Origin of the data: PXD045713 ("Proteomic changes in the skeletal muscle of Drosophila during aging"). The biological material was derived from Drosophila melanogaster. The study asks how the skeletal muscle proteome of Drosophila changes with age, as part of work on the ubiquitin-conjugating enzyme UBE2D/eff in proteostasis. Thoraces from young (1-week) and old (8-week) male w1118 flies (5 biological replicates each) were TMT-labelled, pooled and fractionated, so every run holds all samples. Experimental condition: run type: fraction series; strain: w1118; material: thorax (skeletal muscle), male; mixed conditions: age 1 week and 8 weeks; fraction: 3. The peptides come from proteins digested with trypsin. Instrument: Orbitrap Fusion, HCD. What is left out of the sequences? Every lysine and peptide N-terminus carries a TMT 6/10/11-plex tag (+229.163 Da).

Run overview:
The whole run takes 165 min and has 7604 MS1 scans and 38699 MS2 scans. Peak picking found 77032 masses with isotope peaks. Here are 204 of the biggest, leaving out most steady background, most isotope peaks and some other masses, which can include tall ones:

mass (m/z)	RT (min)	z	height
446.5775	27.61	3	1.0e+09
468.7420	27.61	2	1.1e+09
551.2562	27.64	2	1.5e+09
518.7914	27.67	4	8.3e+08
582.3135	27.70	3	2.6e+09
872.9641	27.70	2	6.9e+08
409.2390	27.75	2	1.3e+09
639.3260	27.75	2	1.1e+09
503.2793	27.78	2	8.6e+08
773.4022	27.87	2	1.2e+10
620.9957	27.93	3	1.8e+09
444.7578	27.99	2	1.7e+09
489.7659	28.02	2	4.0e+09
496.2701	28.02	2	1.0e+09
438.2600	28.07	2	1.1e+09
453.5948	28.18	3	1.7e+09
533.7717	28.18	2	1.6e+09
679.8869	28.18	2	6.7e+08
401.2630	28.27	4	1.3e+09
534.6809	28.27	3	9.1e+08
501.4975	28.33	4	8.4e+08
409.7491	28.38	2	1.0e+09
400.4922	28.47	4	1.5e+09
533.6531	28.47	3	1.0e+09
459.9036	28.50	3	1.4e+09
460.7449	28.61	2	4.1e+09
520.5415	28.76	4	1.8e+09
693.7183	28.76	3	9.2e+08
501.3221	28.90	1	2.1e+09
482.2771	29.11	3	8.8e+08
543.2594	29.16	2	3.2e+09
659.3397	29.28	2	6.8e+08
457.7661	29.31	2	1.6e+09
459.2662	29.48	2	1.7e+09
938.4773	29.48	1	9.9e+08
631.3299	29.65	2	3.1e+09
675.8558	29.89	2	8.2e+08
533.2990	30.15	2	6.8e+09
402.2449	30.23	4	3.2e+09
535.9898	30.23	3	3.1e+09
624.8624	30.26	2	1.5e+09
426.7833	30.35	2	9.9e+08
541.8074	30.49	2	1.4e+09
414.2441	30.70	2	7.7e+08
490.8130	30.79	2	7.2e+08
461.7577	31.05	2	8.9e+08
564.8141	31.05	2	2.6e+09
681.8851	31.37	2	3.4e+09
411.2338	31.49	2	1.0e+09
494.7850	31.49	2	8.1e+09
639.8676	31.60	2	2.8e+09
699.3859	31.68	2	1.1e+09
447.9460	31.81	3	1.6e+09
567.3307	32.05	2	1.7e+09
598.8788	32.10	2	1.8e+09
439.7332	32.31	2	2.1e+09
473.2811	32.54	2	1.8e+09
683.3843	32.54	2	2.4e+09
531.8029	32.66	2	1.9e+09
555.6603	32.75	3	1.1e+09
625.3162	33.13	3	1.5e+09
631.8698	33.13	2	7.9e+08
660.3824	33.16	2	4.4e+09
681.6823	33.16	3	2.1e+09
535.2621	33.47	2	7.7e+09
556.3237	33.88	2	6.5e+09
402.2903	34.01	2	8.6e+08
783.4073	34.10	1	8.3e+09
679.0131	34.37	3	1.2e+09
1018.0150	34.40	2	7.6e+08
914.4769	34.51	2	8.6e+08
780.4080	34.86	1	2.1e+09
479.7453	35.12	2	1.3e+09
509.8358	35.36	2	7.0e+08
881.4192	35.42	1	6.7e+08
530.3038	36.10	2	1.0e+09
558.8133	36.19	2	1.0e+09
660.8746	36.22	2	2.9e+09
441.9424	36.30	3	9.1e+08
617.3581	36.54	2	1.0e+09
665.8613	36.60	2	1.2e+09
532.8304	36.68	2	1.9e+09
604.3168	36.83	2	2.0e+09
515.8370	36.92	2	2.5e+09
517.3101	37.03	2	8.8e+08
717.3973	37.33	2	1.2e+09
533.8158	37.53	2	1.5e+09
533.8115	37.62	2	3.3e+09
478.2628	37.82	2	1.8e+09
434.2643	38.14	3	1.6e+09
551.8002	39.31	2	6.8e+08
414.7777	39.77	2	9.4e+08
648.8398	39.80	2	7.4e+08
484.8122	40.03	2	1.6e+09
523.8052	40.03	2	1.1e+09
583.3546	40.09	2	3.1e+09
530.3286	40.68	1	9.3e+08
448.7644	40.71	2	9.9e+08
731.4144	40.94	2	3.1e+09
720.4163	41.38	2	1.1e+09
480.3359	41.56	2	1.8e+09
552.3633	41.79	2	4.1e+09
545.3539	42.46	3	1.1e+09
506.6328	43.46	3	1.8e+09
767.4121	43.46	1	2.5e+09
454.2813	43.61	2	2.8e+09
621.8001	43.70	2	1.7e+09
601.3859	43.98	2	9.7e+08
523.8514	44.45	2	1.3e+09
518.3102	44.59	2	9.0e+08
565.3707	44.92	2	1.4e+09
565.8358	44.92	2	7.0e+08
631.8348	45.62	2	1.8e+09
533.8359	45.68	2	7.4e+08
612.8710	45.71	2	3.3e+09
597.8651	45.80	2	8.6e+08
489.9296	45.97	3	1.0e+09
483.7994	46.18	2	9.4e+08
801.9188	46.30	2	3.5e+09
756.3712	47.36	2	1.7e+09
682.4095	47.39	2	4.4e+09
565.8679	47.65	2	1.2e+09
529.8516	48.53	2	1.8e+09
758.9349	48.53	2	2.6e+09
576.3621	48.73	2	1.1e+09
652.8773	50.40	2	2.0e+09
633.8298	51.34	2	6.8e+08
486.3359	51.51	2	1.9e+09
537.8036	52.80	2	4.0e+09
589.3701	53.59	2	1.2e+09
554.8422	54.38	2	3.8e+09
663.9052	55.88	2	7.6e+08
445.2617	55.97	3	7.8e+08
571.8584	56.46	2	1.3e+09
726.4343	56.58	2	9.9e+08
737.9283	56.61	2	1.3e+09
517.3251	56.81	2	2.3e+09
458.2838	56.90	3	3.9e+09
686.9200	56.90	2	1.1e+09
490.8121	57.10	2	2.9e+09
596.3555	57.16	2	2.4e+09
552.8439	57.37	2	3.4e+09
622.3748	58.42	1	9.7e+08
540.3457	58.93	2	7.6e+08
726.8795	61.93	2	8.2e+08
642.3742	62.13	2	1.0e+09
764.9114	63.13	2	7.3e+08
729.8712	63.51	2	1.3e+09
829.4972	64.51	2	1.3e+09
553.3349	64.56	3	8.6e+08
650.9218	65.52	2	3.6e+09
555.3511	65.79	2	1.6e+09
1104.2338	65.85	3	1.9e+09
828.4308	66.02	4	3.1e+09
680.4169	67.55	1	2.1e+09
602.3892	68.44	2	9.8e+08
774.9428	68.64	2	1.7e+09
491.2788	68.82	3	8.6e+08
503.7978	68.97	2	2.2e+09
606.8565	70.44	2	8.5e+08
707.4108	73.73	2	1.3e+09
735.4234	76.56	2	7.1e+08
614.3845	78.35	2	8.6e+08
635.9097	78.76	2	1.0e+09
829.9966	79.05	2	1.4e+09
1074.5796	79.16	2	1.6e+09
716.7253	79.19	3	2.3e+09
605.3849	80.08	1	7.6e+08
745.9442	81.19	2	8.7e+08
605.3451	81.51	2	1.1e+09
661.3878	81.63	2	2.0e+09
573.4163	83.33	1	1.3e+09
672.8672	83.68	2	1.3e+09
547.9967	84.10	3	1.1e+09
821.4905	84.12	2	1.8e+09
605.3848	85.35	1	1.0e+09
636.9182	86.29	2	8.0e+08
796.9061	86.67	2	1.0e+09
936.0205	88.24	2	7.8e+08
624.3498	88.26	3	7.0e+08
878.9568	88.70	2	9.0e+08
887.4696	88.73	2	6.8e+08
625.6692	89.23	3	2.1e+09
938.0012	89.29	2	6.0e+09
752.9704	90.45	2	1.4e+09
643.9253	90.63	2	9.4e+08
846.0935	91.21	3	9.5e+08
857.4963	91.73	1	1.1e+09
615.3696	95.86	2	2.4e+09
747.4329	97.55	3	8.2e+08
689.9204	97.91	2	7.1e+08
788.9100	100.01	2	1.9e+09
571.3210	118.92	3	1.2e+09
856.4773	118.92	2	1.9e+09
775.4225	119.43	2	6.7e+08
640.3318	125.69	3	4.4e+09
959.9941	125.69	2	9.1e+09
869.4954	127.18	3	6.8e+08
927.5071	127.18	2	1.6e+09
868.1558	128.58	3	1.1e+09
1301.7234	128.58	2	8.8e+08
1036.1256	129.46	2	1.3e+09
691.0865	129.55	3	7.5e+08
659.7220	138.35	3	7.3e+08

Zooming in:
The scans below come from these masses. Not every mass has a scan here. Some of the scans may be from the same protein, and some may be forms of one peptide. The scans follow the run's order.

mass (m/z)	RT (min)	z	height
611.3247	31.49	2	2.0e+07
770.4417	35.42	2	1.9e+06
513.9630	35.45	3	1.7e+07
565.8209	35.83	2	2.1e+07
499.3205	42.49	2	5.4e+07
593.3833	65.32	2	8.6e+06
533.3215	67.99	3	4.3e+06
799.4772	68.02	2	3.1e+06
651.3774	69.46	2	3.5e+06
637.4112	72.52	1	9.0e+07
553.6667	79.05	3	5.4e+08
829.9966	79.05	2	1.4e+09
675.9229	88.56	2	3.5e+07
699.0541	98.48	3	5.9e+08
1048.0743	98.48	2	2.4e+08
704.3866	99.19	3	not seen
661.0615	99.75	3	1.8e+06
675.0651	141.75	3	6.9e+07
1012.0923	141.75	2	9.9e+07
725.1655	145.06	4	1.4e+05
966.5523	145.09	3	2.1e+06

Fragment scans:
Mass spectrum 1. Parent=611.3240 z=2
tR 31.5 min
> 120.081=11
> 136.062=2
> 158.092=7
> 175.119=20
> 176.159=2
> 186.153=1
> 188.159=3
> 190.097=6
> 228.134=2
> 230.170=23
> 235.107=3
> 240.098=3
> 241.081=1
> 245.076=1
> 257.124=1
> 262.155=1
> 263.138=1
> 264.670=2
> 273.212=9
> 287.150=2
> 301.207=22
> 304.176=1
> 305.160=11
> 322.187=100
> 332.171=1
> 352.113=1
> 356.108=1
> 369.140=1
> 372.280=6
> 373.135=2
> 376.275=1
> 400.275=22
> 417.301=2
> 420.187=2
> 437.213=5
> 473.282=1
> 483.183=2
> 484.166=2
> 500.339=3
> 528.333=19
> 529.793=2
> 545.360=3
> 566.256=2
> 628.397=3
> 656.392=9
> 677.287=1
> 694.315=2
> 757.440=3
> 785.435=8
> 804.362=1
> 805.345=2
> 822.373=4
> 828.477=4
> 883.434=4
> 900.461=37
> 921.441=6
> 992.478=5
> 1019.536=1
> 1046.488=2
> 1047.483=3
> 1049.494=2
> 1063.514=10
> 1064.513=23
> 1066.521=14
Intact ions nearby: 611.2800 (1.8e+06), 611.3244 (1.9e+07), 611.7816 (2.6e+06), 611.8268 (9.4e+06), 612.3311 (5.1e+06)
Interpreted peaks: y1 175.119 | y2 322.187 | y3 437.213 | y4 566.256 | y5 694.315 | y6 822.373 | y7 921.441 | b1 301.207 | b2 400.275 | b3 528.333 | b4 656.392 | b5 785.435 | b6 900.461 | y1-NH3 158.092 | y2-H2O 304.176 | y2-NH3 305.160 | y3-NH3 420.187 | y5-NH3 677.287 | y6-H2O 804.362 | y6-NH3 805.345 | b6-NH3 883.434 | a1 273.212 | a2 372.280 | a3 500.339 | a4 628.397 | a5 757.440 | VQ internal 228.134 | ED internal 245.076 | QQ internal 257.124 | QED internal 373.135 | Imm-F 120.081 | cleaved tag 230.170
First choice: AVQQEDFR (0.99)
Source protein: RE09158p (ltl, Q86P15)

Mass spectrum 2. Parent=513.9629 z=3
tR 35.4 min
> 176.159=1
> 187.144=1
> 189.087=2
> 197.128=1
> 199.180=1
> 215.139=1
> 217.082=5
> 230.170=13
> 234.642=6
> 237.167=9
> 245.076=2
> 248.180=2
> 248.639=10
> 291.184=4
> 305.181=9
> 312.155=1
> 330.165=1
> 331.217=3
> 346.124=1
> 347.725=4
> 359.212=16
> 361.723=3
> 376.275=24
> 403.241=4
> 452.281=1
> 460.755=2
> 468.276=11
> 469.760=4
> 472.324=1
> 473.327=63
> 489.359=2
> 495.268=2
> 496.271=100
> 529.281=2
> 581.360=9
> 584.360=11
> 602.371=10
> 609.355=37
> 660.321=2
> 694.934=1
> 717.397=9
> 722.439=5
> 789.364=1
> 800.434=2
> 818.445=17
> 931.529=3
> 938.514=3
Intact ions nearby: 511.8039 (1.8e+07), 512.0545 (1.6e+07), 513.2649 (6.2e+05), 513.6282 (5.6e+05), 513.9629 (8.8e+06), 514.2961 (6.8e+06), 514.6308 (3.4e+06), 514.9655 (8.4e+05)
Interpreted peaks: y1 376.275 | y2 473.327 | y2^2 237.167 | y3 602.371 | y4 717.397 | y5 818.445 | y6 931.529 | b1 359.212 | b2 496.271 | b2^2 248.639 | b3 609.355 | b3^2 305.181 | b4 722.439 | b4^2 361.723 | b6 938.514 | b6^2 469.760 | y3-H2O 584.360 | y5-H2O 800.434 | b5-H2O^2 403.241 | b6-H2O^2 460.755 | a1 331.217 | a2 468.276 | a3 581.360 | IT-CO internal 187.144 | TD-CO internal 189.087 | IT-H2O internal 197.128 | IT internal 215.139 | TD internal 217.082 | DE internal 245.076 | ITD-H2O internal 312.155 | ITD internal 330.165 | TDE internal 346.124 | cleaved tag 230.170
First choice: EHIITDEPK (0.99)
Source protein: C11.1, isoform A (c11.1, Q9W350)

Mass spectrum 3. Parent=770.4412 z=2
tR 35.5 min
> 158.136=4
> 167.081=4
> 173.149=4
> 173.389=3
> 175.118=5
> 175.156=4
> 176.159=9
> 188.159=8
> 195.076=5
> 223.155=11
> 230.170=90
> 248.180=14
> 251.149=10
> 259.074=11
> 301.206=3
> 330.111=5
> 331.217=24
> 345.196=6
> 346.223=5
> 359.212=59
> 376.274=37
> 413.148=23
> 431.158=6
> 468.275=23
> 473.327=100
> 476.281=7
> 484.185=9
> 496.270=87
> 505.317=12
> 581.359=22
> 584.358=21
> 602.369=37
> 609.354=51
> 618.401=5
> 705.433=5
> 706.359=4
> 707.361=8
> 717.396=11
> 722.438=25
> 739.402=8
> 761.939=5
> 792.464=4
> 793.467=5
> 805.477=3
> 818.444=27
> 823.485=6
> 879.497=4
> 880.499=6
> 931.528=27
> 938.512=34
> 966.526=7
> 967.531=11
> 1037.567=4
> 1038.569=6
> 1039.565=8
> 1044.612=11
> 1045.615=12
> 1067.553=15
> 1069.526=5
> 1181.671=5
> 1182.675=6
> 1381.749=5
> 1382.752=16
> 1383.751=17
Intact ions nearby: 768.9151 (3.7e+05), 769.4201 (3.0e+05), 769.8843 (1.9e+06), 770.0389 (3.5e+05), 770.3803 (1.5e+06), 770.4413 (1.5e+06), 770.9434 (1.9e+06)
Same neutral mass as scan 2, in a different charge state and at about the same time. Shared peaks include that scan's b4, b6, y1, y2, y3, y4, y5 and y6.
Interpreted peaks: y1 376.274 | y2 473.327 | y3 602.369 | y4 717.396 | y5 818.444 | y6 931.528 | y7 1044.612 | y8 1181.671 | b1 359.212 | b2 496.270 | b3 609.354 | b4 722.438 | b5 823.485 | b6 938.512 | b7 1067.553 | y3-H2O 584.358 | b5-H2O 805.477 | a1 331.217 | a2 468.275 | a3 581.359 | a7 1039.565 | HI-CO internal 223.155 | HI internal 251.149 | cleaved tag 230.170 | y7 isotope 1045.615 | y8 isotope 1182.675
First choice: EHIITDEPK (0.99)
Source protein: C11.1, isoform A (c11.1, Q9W350)

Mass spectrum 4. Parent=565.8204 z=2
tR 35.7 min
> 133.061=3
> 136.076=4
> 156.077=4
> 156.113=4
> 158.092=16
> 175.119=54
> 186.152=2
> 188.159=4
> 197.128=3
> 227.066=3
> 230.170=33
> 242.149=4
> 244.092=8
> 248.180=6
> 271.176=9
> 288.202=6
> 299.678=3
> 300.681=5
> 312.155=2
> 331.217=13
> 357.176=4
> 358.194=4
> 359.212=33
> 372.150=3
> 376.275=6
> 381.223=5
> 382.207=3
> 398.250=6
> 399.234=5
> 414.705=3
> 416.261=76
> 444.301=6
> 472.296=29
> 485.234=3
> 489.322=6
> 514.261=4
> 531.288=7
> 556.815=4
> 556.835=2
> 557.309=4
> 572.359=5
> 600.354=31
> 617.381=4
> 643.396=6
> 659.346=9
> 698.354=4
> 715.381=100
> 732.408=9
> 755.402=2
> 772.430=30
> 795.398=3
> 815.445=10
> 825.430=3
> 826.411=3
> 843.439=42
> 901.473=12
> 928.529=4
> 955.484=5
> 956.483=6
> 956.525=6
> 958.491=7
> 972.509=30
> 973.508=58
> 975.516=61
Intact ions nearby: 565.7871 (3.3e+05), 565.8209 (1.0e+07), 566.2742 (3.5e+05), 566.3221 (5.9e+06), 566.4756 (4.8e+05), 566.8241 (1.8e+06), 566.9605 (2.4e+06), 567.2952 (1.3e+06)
Interpreted peaks: y1 175.119 | y2 288.202 | y3 416.261 | y4 531.288 | y6 659.346 | y7 772.430 | b1 359.212 | b2 472.296 | b4 600.354 | b5 715.381 | b6 843.439 | b7 956.525 | y1-NH3 158.092 | y2-NH3 271.176 | y3-H2O 398.250 | y3-NH3 399.234 | y4-NH3 514.261 | y7-NH3 755.402 | b6-H2O 825.430 | b6-NH3 826.411 | a1 331.217 | a2 444.301 | a4 572.359 | a6 815.445 | a7 928.529 | prec-H2O^2 556.815 | prec-NH3^2 557.309 | QL internal 242.149 | DQ internal 244.092 | DQL internal 357.176 | AGDQ internal 372.150 | cleaved tag 230.170
First choice: ELAGDQLR (0.99)
Source protein: Protein misato (mst, O01939)

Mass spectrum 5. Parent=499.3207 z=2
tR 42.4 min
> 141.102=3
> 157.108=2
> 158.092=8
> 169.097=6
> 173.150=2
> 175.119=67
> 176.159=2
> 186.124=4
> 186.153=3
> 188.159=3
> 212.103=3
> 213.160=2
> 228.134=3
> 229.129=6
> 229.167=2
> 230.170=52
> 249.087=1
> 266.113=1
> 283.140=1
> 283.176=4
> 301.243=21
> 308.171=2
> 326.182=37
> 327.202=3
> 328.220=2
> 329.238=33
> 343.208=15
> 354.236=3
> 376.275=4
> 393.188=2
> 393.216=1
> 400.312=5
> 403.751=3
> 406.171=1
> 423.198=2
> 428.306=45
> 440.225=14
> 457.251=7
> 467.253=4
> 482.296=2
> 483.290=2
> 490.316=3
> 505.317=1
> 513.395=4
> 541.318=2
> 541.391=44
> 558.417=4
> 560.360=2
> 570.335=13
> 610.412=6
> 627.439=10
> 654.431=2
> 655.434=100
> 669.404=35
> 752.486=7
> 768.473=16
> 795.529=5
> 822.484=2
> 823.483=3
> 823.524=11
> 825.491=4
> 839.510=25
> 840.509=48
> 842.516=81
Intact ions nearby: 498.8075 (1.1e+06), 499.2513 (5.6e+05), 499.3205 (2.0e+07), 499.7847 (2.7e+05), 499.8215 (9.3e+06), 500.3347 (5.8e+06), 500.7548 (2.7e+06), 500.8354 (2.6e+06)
Interpreted peaks: y1 175.119 | y3 343.208 | y4 457.251 | y4^2 229.129 | y5 570.335 | y6 669.404 | b1 329.238 | b2 428.306 | b3 541.391 | b4 655.434 | b5 752.486 | b6 823.524 | y1-H2O 157.108 | y1-NH3 158.092 | y3-NH3 326.182 | y4-NH3 440.225 | a1 301.243 | a2 400.312 | a3 513.395 | a4 627.439 | a6 795.529 | prec-H2O^2 490.316 | PA-CO internal 141.102 | PA internal 169.097 | NP internal 212.103 | VL internal 213.160 | LN internal 228.134 | NPA internal 283.140 | VLN internal 327.202 | cleaved tag 230.170
First choice: VVLNPAR (0.99)
Source protein: Elongation factor G, mitochondrial (mEFG1, Q9VM33)

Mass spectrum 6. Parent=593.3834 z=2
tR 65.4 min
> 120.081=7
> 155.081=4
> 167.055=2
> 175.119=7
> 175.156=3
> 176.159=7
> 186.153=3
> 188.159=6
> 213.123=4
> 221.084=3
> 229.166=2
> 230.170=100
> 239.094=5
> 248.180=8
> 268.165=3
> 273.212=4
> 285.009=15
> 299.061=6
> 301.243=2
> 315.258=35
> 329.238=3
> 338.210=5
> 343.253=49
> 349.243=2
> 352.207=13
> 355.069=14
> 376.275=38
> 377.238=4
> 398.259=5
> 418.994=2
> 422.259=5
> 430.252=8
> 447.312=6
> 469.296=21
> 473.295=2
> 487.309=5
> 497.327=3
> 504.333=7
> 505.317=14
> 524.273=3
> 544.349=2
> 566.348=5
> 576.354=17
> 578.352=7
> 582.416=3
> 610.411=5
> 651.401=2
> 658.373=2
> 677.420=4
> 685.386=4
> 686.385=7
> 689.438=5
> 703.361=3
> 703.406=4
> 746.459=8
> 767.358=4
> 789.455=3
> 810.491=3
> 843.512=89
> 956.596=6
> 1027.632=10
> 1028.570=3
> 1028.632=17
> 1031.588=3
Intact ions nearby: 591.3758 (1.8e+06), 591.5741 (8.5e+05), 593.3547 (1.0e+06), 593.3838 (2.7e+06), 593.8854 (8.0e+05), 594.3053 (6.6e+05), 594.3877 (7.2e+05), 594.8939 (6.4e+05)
Interpreted peaks: y1 376.275 | y2 505.317 | y3 576.354 | y4 689.438 | y5 746.459 | y6 843.512 | y6^2 422.259 | b1 343.253 | b3 497.327 | b4 610.411 | b6 810.491 | y2-H2O 487.309 | a1 315.258 | a4 582.416 | PG internal 155.081 | PGI internal 268.165 | cleaved tag 230.170
First choice: LPGIAEK (0.90)
Source protein: Ribosome assembly protein 1 (CG10162, Q9VV61)

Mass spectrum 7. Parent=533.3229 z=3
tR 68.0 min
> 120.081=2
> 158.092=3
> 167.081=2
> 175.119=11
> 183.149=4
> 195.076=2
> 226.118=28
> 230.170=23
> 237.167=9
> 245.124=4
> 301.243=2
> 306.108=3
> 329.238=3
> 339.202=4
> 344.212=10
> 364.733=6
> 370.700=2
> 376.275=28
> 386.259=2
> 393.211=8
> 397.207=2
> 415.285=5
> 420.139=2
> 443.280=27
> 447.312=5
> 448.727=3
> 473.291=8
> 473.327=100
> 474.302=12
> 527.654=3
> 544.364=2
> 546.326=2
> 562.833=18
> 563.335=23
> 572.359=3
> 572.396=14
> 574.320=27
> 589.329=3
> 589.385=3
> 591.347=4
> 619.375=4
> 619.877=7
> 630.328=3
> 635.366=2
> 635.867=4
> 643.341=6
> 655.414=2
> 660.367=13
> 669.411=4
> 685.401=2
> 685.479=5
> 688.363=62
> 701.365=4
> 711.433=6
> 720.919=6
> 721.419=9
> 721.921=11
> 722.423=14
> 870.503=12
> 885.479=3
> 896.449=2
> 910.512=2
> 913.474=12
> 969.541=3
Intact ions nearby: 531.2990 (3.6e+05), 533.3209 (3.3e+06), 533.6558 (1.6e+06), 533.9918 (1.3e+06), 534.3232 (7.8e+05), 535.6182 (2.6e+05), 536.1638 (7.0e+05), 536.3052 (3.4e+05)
Interpreted peaks: y1 175.119 | y4 474.302 | y5 589.329 | y6 660.367 | y8 870.503 | y10^2 563.335 | y12^2 635.366 | b1 329.238 | b2 386.259 | b3 473.291 | b4 572.359 | b5^2 364.733 | b9^2 562.833 | b10^2 619.375 | y1-NH3 158.092 | y2-NH3 245.124 | y6-NH3 643.341 | b5-NH3 711.433 | a1 301.243 | a4 544.364 | PIAD internal 397.207 | cleaved tag 230.170
First choice: VGSVRPIADLVSR (0.99)
Source protein: Ubiquitin conjugation factor E4 B (Ube4B, Q9VK44)

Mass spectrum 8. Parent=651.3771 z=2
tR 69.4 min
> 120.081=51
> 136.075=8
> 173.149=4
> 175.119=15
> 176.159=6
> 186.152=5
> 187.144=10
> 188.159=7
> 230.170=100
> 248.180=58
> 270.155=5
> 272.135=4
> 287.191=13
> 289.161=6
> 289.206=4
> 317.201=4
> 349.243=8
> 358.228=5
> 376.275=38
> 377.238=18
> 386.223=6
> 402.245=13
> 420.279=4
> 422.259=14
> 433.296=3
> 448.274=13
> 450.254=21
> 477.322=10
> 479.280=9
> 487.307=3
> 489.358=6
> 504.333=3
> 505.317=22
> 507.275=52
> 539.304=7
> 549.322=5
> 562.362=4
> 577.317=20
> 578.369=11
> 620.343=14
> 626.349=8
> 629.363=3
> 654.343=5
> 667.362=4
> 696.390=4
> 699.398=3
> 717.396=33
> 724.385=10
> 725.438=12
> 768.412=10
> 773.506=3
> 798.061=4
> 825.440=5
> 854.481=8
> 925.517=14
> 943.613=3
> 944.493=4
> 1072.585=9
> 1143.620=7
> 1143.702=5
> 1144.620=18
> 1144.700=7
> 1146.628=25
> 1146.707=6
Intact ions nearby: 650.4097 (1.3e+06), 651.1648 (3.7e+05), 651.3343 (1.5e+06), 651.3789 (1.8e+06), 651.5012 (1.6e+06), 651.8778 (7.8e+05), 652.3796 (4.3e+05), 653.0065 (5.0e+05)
Interpreted peaks: y1 376.275 | y2 477.322 | y3 578.369 | y4 725.438 | y5 854.481 | y6 925.517 | b1 377.238 | b2 448.274 | b3 577.317 | b4 724.385 | b5 825.440 | a1 349.243 | a2 420.279 | a3 549.322 | a4 696.390 | Imm-F 120.081 | cleaved tag 230.170
First choice: FAEFTTK (0.99)
Source protein: Ubiquitin conjugation factor E4 B (Ube4B, Q9VK44)

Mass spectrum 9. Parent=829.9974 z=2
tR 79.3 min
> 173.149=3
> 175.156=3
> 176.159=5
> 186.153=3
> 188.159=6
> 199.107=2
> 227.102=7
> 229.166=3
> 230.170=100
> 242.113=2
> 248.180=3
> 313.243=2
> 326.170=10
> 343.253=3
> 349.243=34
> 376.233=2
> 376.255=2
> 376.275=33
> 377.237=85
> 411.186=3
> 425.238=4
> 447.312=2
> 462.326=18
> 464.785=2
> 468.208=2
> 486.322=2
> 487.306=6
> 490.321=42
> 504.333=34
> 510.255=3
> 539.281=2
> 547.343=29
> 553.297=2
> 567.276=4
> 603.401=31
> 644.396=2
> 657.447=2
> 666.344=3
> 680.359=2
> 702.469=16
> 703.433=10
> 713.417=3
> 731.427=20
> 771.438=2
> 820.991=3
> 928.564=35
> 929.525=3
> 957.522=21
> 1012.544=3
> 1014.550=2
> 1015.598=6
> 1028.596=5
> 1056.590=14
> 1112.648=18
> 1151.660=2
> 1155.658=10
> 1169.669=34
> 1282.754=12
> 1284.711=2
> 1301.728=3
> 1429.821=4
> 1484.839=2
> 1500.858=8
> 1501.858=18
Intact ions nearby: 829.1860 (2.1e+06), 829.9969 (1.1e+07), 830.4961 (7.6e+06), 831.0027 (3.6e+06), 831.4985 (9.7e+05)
Interpreted peaks: y1 376.275 | y2 504.333 | y3 603.401 | y4 702.469 | y6 928.564 | y6^2 464.785 | y7 1015.598 | y8 1112.648 | y9 1169.669 | y10 1282.754 | b1 377.237 | b2 490.321 | b3 547.343 | b4 644.396 | b5 731.427 | b7 957.522 | b8 1056.590 | b9 1155.658 | y2-H2O 486.322 | y2-NH3 487.306 | y9-H2O 1151.660 | b5-H2O 713.417 | a1 349.243 | a2 462.326 | a5 703.433 | a7 929.525 | a8 1028.596 | prec-H2O^2 820.991 | PE-CO internal 199.107 | PE internal 227.102 | GPS internal 242.113 | PEV internal 326.170 | PSPE internal 411.186 | PEVV internal 425.238 | PSPEV internal 510.255 | PEVVQ internal 553.297 | cleaved tag 230.170
First choice: FIGPSPEVVQK (0.99)
Source protein: Pyruvate carboxylase (Pcb, Q0E9E2)

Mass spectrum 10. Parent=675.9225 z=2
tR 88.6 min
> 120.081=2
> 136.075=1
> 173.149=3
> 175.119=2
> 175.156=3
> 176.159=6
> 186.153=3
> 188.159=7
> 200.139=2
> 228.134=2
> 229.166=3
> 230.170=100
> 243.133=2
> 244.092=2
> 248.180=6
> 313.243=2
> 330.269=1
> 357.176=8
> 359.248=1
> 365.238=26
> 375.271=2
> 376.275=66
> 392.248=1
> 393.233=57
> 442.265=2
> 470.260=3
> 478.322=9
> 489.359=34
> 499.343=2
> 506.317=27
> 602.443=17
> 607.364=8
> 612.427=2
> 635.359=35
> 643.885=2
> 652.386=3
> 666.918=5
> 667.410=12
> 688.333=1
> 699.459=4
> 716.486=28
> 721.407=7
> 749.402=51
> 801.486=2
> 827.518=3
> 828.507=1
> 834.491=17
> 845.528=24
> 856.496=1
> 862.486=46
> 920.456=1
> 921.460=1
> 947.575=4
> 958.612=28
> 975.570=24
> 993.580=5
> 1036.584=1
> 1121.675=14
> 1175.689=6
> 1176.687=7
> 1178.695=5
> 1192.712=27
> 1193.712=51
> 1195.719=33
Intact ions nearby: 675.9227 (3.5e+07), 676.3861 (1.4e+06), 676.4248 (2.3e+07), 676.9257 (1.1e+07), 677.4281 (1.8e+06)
Interpreted peaks: y1 376.275 | y2 489.359 | y3 602.443 | y4 716.486 | y5 845.528 | y6 958.612 | b1 393.233 | b2 506.317 | b3 635.359 | b4 749.402 | b5 862.486 | b6 975.570 | y1-NH3 359.248 | y4-NH3 699.459 | y5-H2O 827.518 | y5-NH3 828.507 | a1 365.238 | a2 478.322 | a3 607.364 | a4 721.407 | a5 834.491 | a6 947.575 | prec-H2O^2 666.918 | prec-NH3^2 667.410 | NL-CO internal 200.139 | NL internal 228.134 | LE internal 243.133 | EN internal 244.092 | LEN internal 357.176 | LENL internal 470.260 | Imm-Y 136.075 | cleaved tag 230.170
First choice: YLENLIK (0.95)
Source protein: UBX domain-containing protein 6 (amls, Q7K0S5)

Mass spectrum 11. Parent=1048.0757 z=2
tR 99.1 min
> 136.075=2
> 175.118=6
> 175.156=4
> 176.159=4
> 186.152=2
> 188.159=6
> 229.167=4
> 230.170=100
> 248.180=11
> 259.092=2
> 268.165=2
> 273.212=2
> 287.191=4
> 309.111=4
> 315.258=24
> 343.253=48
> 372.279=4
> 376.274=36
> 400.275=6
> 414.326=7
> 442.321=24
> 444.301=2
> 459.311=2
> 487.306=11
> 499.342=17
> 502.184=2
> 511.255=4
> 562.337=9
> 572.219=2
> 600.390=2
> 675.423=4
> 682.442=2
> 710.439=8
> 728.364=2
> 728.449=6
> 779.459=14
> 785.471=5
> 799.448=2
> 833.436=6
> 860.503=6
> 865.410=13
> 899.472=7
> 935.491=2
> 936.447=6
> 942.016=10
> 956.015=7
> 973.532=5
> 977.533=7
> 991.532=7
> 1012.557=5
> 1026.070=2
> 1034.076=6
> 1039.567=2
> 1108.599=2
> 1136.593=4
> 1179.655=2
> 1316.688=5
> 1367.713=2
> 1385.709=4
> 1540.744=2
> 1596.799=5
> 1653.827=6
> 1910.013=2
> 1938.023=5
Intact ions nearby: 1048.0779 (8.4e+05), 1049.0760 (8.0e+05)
Interpreted peaks: y1 376.274 | y3 562.337 | y4 675.423 | y6 860.503 | y9 1179.655 | y11 1367.713 | b1 287.191 | b2 400.275 | b3 487.306 | b4 600.390 | b5 728.449 | b6 785.471 | b8 973.532 | b9 1136.593 | b5-H2O 710.439 | a2 372.279 | a3 459.311 | a9 1108.599 | prec-NH3^2 1039.567 | Imm-Y 136.075 | cleaved tag 230.170
First choice: GLSIQGMGYVGQLGEK (0.90)
Source protein: C11.1, isoform A (c11.1, Q9W350)

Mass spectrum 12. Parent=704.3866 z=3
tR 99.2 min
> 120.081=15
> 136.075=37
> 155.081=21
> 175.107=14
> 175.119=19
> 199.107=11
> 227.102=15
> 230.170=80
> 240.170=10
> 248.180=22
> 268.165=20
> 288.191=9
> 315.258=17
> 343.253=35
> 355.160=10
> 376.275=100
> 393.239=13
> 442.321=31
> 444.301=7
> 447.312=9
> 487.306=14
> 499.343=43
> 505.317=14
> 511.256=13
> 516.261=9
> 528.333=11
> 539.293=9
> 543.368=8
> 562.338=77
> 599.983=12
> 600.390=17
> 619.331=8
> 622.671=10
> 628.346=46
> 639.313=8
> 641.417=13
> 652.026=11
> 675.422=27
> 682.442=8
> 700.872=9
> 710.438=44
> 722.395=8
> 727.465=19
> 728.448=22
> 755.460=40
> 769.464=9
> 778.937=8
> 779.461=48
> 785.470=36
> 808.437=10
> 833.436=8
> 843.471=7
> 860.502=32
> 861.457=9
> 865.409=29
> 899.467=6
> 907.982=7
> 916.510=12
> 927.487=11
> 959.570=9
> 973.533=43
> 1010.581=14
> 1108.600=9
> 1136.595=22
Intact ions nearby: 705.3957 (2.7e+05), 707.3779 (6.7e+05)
Against scan 11, this peptide measures about 16.00 Da heavier. Recurring here: scan 11's b3, b4, b5, b6, y1, y3, y4 and y6.
Interpreted peaks: y1 376.275 | y2 505.317 | y3 562.338 | y4 675.422 | y6 860.502 | y7 959.570 | b3 487.306 | b4 600.390 | b5 728.448 | b6 785.470 | y5-H2O^2 393.239 | y6-NH3 843.471 | b5-H2O 710.438 | Imm-Y 136.075 | cleaved tag 230.170
First choice: GLSIQGM(ox)GYVGQLGEK (0.98)
Source protein: C11.1, isoform A (c11.1, Q9W350)

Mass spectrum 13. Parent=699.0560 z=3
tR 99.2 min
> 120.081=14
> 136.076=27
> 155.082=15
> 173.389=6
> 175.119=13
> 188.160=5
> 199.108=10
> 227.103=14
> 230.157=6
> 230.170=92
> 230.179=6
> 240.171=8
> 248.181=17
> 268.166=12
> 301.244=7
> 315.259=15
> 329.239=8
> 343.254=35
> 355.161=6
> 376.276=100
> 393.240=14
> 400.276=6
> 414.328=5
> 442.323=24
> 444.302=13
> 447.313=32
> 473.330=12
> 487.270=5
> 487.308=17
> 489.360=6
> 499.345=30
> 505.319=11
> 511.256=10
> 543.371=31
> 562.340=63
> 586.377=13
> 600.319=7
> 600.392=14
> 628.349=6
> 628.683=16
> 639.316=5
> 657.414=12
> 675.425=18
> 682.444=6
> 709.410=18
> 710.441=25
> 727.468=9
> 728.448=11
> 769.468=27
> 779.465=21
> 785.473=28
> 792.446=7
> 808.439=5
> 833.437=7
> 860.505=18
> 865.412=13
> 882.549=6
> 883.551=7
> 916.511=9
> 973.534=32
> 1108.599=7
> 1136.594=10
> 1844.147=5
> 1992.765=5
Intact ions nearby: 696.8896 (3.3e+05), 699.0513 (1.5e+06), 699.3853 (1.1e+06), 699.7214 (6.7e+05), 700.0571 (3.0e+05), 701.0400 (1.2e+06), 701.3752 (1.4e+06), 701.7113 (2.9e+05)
The same neutral mass as scan 11, in a different charge state and at about the same time. The peaks in common include that scan's b5, b6, b8, b9, y1, y3, y4 and y6.
Interpreted peaks: y1 376.276 | y2 505.319 | y3 562.340 | y4 675.425 | y6 860.505 | b2 400.276 | b3 487.308 | b4 600.392 | b5 728.448 | b6 785.473 | b7 916.511 | b8 973.534 | b9 1136.594 | y4-H2O 657.414 | y5-H2O^2 393.240 | b5-H2O 710.441 | a9 1108.599 | Imm-Y 136.076 | cleaved tag 230.170
First choice: GLSIQGMGYVGQLGEK (0.99)
Source protein: C11.1, isoform A (c11.1, Q9W350)

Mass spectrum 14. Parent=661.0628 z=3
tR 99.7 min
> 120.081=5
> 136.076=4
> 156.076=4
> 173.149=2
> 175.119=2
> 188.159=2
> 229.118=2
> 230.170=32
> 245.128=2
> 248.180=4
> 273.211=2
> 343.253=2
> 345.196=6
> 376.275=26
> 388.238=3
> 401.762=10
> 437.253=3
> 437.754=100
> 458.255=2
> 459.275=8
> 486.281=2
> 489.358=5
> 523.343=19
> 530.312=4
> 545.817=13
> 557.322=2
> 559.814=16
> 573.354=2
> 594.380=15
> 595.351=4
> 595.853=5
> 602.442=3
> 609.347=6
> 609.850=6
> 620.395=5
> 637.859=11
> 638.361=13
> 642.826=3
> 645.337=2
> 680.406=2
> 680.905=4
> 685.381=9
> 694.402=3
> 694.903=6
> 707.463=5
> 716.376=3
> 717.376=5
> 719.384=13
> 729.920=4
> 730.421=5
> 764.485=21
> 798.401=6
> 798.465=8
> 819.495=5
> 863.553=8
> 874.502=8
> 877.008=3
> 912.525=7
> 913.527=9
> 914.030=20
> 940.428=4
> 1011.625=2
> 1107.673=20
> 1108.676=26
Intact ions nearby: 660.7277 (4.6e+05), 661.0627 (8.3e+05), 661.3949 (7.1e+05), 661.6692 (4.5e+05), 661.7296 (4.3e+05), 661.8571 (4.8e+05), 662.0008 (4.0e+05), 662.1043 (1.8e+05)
Interpreted peaks: y1 376.275 | y2 523.343 | y3 594.380 | y4 707.463 | y5 764.485 | y6 863.553 | y8 1107.673 | b1 345.196 | b4 874.502 | b4^2 437.754 | b5^2 486.281 | b6^2 559.814 | b7^2 609.347 | b8^2 637.859 | b9^2 694.402 | b10^2 729.920 | PF internal 245.128 | GKD internal 530.312 | Imm-F 120.081 | cleaved tag 230.170 | b7^2 isotope 609.850 | b8^2 isotope 638.361 | b10^2 isotope 730.421 | y8 isotope 1108.676
First choice: DGKDPFVGLAFK (0.99)
Source protein: Elongation factor G, mitochondrial (mEFG1, Q9VM33)

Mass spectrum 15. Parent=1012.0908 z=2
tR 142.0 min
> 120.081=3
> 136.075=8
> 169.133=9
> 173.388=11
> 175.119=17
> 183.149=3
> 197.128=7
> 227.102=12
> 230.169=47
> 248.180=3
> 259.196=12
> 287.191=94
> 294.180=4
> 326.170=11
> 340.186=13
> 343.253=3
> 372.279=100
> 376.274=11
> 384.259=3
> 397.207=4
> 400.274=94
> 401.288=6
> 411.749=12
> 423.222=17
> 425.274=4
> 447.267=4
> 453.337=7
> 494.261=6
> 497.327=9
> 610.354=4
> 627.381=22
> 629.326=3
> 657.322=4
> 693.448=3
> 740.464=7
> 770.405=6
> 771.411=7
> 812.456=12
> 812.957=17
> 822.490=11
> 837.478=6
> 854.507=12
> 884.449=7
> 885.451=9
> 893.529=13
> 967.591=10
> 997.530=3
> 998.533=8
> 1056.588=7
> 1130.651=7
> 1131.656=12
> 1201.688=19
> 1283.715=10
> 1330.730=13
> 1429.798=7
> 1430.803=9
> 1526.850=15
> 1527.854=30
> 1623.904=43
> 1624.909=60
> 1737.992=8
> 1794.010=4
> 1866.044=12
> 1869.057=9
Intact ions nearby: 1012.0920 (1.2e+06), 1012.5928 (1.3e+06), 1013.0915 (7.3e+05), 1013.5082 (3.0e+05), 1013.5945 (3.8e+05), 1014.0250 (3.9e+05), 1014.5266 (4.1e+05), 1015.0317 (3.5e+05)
Interpreted peaks: y1 175.119 | y3 401.288 | y5 627.381 | y6 740.464 | y7 854.507 | y8 967.591 | y9 1130.651 | y10 1201.688 | y11 1330.730 | y12 1429.798 | y13 1526.850 | y14 1623.904 | y14^2 812.456 | b1 287.191 | b2 400.274 | b3 497.327 | b5 693.448 | b6 822.490 | b7 893.529 | b8 1056.588 | b10 1283.715 | y3-NH3 384.259 | y5-NH3 610.354 | y7-NH3 837.478 | a1 259.196 | a2 372.279 | PV-CO internal 169.133 | PV internal 197.128 | PE internal 227.102 | PPV internal 294.180 | PVE internal 326.170 | IPE internal 340.186 | PVEA internal 397.207 | PPVE internal 423.222 | PPVEA internal 494.261 | PPVEAY internal 657.322 | Imm-Y 136.075 | cleaved tag 230.169 | y14^2 isotope 812.957 | y12 isotope 1430.803 | y14 isotope 1624.909
First choice: GLPPVEAYLNIPELIR (0.99)
Source protein: Pyruvate carboxylase (Pcb, Q0E9E2)

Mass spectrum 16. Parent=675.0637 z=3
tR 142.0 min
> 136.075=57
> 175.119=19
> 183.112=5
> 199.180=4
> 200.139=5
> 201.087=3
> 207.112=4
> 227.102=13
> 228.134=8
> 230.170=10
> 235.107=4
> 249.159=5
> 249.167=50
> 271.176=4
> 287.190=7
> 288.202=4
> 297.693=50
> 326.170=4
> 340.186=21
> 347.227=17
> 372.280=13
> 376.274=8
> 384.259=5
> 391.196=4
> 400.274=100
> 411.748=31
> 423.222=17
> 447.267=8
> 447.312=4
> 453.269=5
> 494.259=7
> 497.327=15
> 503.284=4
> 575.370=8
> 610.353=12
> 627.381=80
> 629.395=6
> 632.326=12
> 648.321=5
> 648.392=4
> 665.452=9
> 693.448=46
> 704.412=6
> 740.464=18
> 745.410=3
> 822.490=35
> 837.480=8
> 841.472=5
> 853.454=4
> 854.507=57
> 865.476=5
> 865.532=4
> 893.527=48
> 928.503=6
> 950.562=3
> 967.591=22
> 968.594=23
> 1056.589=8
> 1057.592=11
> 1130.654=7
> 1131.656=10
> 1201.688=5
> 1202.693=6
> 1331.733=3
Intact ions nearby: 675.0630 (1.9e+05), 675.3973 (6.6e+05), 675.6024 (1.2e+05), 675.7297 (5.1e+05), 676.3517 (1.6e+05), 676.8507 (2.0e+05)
Same neutral mass as scan 15, in a different charge state and at about the same time. Shared peaks include scan 15's b8, y1, y5, y6, y7, y8, y9 and y10.
Interpreted peaks: y1 175.119 | y2 288.202 | y5 627.381 | y6 740.464 | y7 854.507 | y8 967.591 | y9 1130.654 | y10 1201.688 | b1 287.190 | b2 400.274 | b3 497.327 | b5 693.448 | b6 822.490 | b7 893.527 | b8 1056.589 | y2-NH3 271.176 | y3-NH3 384.259 | y5-NH3 610.353 | y7-NH3 837.480 | y8-NH3 950.562 | a2 372.280 | a5 665.452 | a7 865.532 | LN-CO internal 200.139 | EA internal 201.087 | AY-CO internal 207.112 | PE internal 227.102 | LN internal 228.134 | AY internal 235.107 | PVE internal 326.170 | IPE internal 340.186 | YLN internal 391.196 | PPVE internal 423.222 | IPEL internal 453.269 | PPVEA internal 494.259 | Imm-Y 136.075 | cleaved tag 230.170 | y8 isotope 968.594 | y10 isotope 1202.693
First choice: GLPPVEAYLNIPELIR (0.99)
Source protein: Pyruvate carboxylase (Pcb, Q0E9E2)

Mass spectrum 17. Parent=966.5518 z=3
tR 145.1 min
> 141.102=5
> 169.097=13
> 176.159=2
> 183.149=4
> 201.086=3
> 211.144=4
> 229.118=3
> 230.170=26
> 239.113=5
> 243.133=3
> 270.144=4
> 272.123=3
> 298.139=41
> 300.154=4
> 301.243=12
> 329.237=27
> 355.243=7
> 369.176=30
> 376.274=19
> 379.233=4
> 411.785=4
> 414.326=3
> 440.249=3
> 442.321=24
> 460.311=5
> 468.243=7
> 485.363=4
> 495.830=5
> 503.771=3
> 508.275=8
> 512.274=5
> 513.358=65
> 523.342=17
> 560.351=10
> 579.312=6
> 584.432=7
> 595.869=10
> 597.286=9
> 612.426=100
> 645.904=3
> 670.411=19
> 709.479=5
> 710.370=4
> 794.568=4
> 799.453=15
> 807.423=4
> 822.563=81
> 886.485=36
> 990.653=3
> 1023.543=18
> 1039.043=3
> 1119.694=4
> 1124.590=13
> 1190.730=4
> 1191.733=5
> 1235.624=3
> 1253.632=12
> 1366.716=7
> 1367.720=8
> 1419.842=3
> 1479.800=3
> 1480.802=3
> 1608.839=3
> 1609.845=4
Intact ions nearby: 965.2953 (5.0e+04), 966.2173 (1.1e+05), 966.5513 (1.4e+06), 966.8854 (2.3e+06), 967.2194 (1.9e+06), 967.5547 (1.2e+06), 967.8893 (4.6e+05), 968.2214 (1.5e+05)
Interpreted peaks: y1 376.274 | y2 523.342 | y3 670.411 | y4 799.453 | y5 886.485 | y6 1023.543 | y6^2 512.274 | y7 1124.590 | y8 1253.632 | y9 1366.716 | y10 1479.800 | y11 1608.839 | b1 329.237 | b2 442.321 | b3 513.358 | b4 612.426 | b5 709.479 | b6 822.563 | b8 990.653 | b9 1119.694 | b10 1190.730 | y8-H2O 1235.624 | a1 301.243 | a2 414.326 | a3 485.363 | a4 584.432 | a6 794.568 | PA-CO internal 141.102 | PA internal 169.097 | PL-CO internal 183.149 | AE internal 201.086 | PL internal 211.144 | VE internal 229.118 | TH internal 239.113 | EL internal 243.133 | AEA internal 272.123 | PAE internal 298.139 | EAV internal 300.154 | PAEA internal 369.176 | PLPA internal 379.233 | PAEAV internal 468.243 | PLPAE internal 508.275 | PLPAEA internal 579.312 | PAEAVE internal 597.286 | cleaved tag 230.170 | b10 isotope 1191.733 | y9 isotope 1367.720 | y10 isotope 1480.802 | y11 isotope 1609.845
First choice: VIAVPLPAEAVELLETHSEFFK (0.99)
Source protein: Ribosome assembly protein 1 (CG10162, Q9VV61)

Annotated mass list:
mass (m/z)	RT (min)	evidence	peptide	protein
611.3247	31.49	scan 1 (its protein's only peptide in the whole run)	AVQQEDFR	ltl (rests on one peptide)
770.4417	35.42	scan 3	EHIITDEPK	c11.1
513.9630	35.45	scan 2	EHIITDEPK	c11.1
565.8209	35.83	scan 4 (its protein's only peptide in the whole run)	ELAGDQLR	mst (rests on one peptide)
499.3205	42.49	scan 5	VVLNPAR	mEFG1
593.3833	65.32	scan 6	LPGIAEK	Ribosome assembly protein 1 (Q9VV61)
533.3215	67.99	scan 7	VGSVRPIADLVSR	Ube4B
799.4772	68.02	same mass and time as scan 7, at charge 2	VGSVRPIADLVSR	Ube4B
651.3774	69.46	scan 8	FAEFTTK	Ube4B
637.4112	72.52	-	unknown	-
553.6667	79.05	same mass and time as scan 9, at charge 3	FIGPSPEVVQK	Pcb
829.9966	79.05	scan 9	FIGPSPEVVQK	Pcb
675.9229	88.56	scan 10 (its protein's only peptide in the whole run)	YLENLIK	amls (rests on one peptide)
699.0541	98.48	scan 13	GLSIQGMGYVGQLGEK	c11.1
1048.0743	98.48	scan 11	GLSIQGMGYVGQLGEK	c11.1
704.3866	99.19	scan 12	GLSIQGM(ox)GYVGQLGEK	c11.1
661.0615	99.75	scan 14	DGKDPFVGLAFK	mEFG1
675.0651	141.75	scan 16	GLPPVEAYLNIPELIR	Pcb
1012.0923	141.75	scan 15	GLPPVEAYLNIPELIR	Pcb
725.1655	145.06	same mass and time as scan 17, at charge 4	VIAVPLPAEAVELLETHSEFFK	Ribosome assembly protein 1 (Q9VV61)
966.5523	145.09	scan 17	VIAVPLPAEAVELLETHSEFFK	Ribosome assembly protein 1 (Q9VV61)

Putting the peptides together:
- Scans 2, 3, 11, 12 and 13: 2 peptides of C11.1, isoform A (c11.1, Q9W350). These scans cover residues 1104-1112 and 1475-1490 of its 1742 residues.
- Scans 5 and 14: 2 peptides of Elongation factor G, mitochondrial (mEFG1, Q9VM33). These scans cover residues 335-353 of its 745 residues.
- Scans 6 and 17: 2 peptides of Ribosome assembly protein 1 (CG10162, Q9VV61). These scans cover residues 308-314 and 707-728 of its 1033 residues.
- Scans 7 and 8: 2 peptides of Ubiquitin conjugation factor E4 B (Ube4B, Q9VK44). These scans cover residues 475-487 and 526-532 of its 1217 residues.
- Scans 9, 15 and 16: 2 peptides of Pyruvate carboxylase (Pcb, Q0E9E2). These scans cover residues 91-106 and 140-150 of its 1197 residues.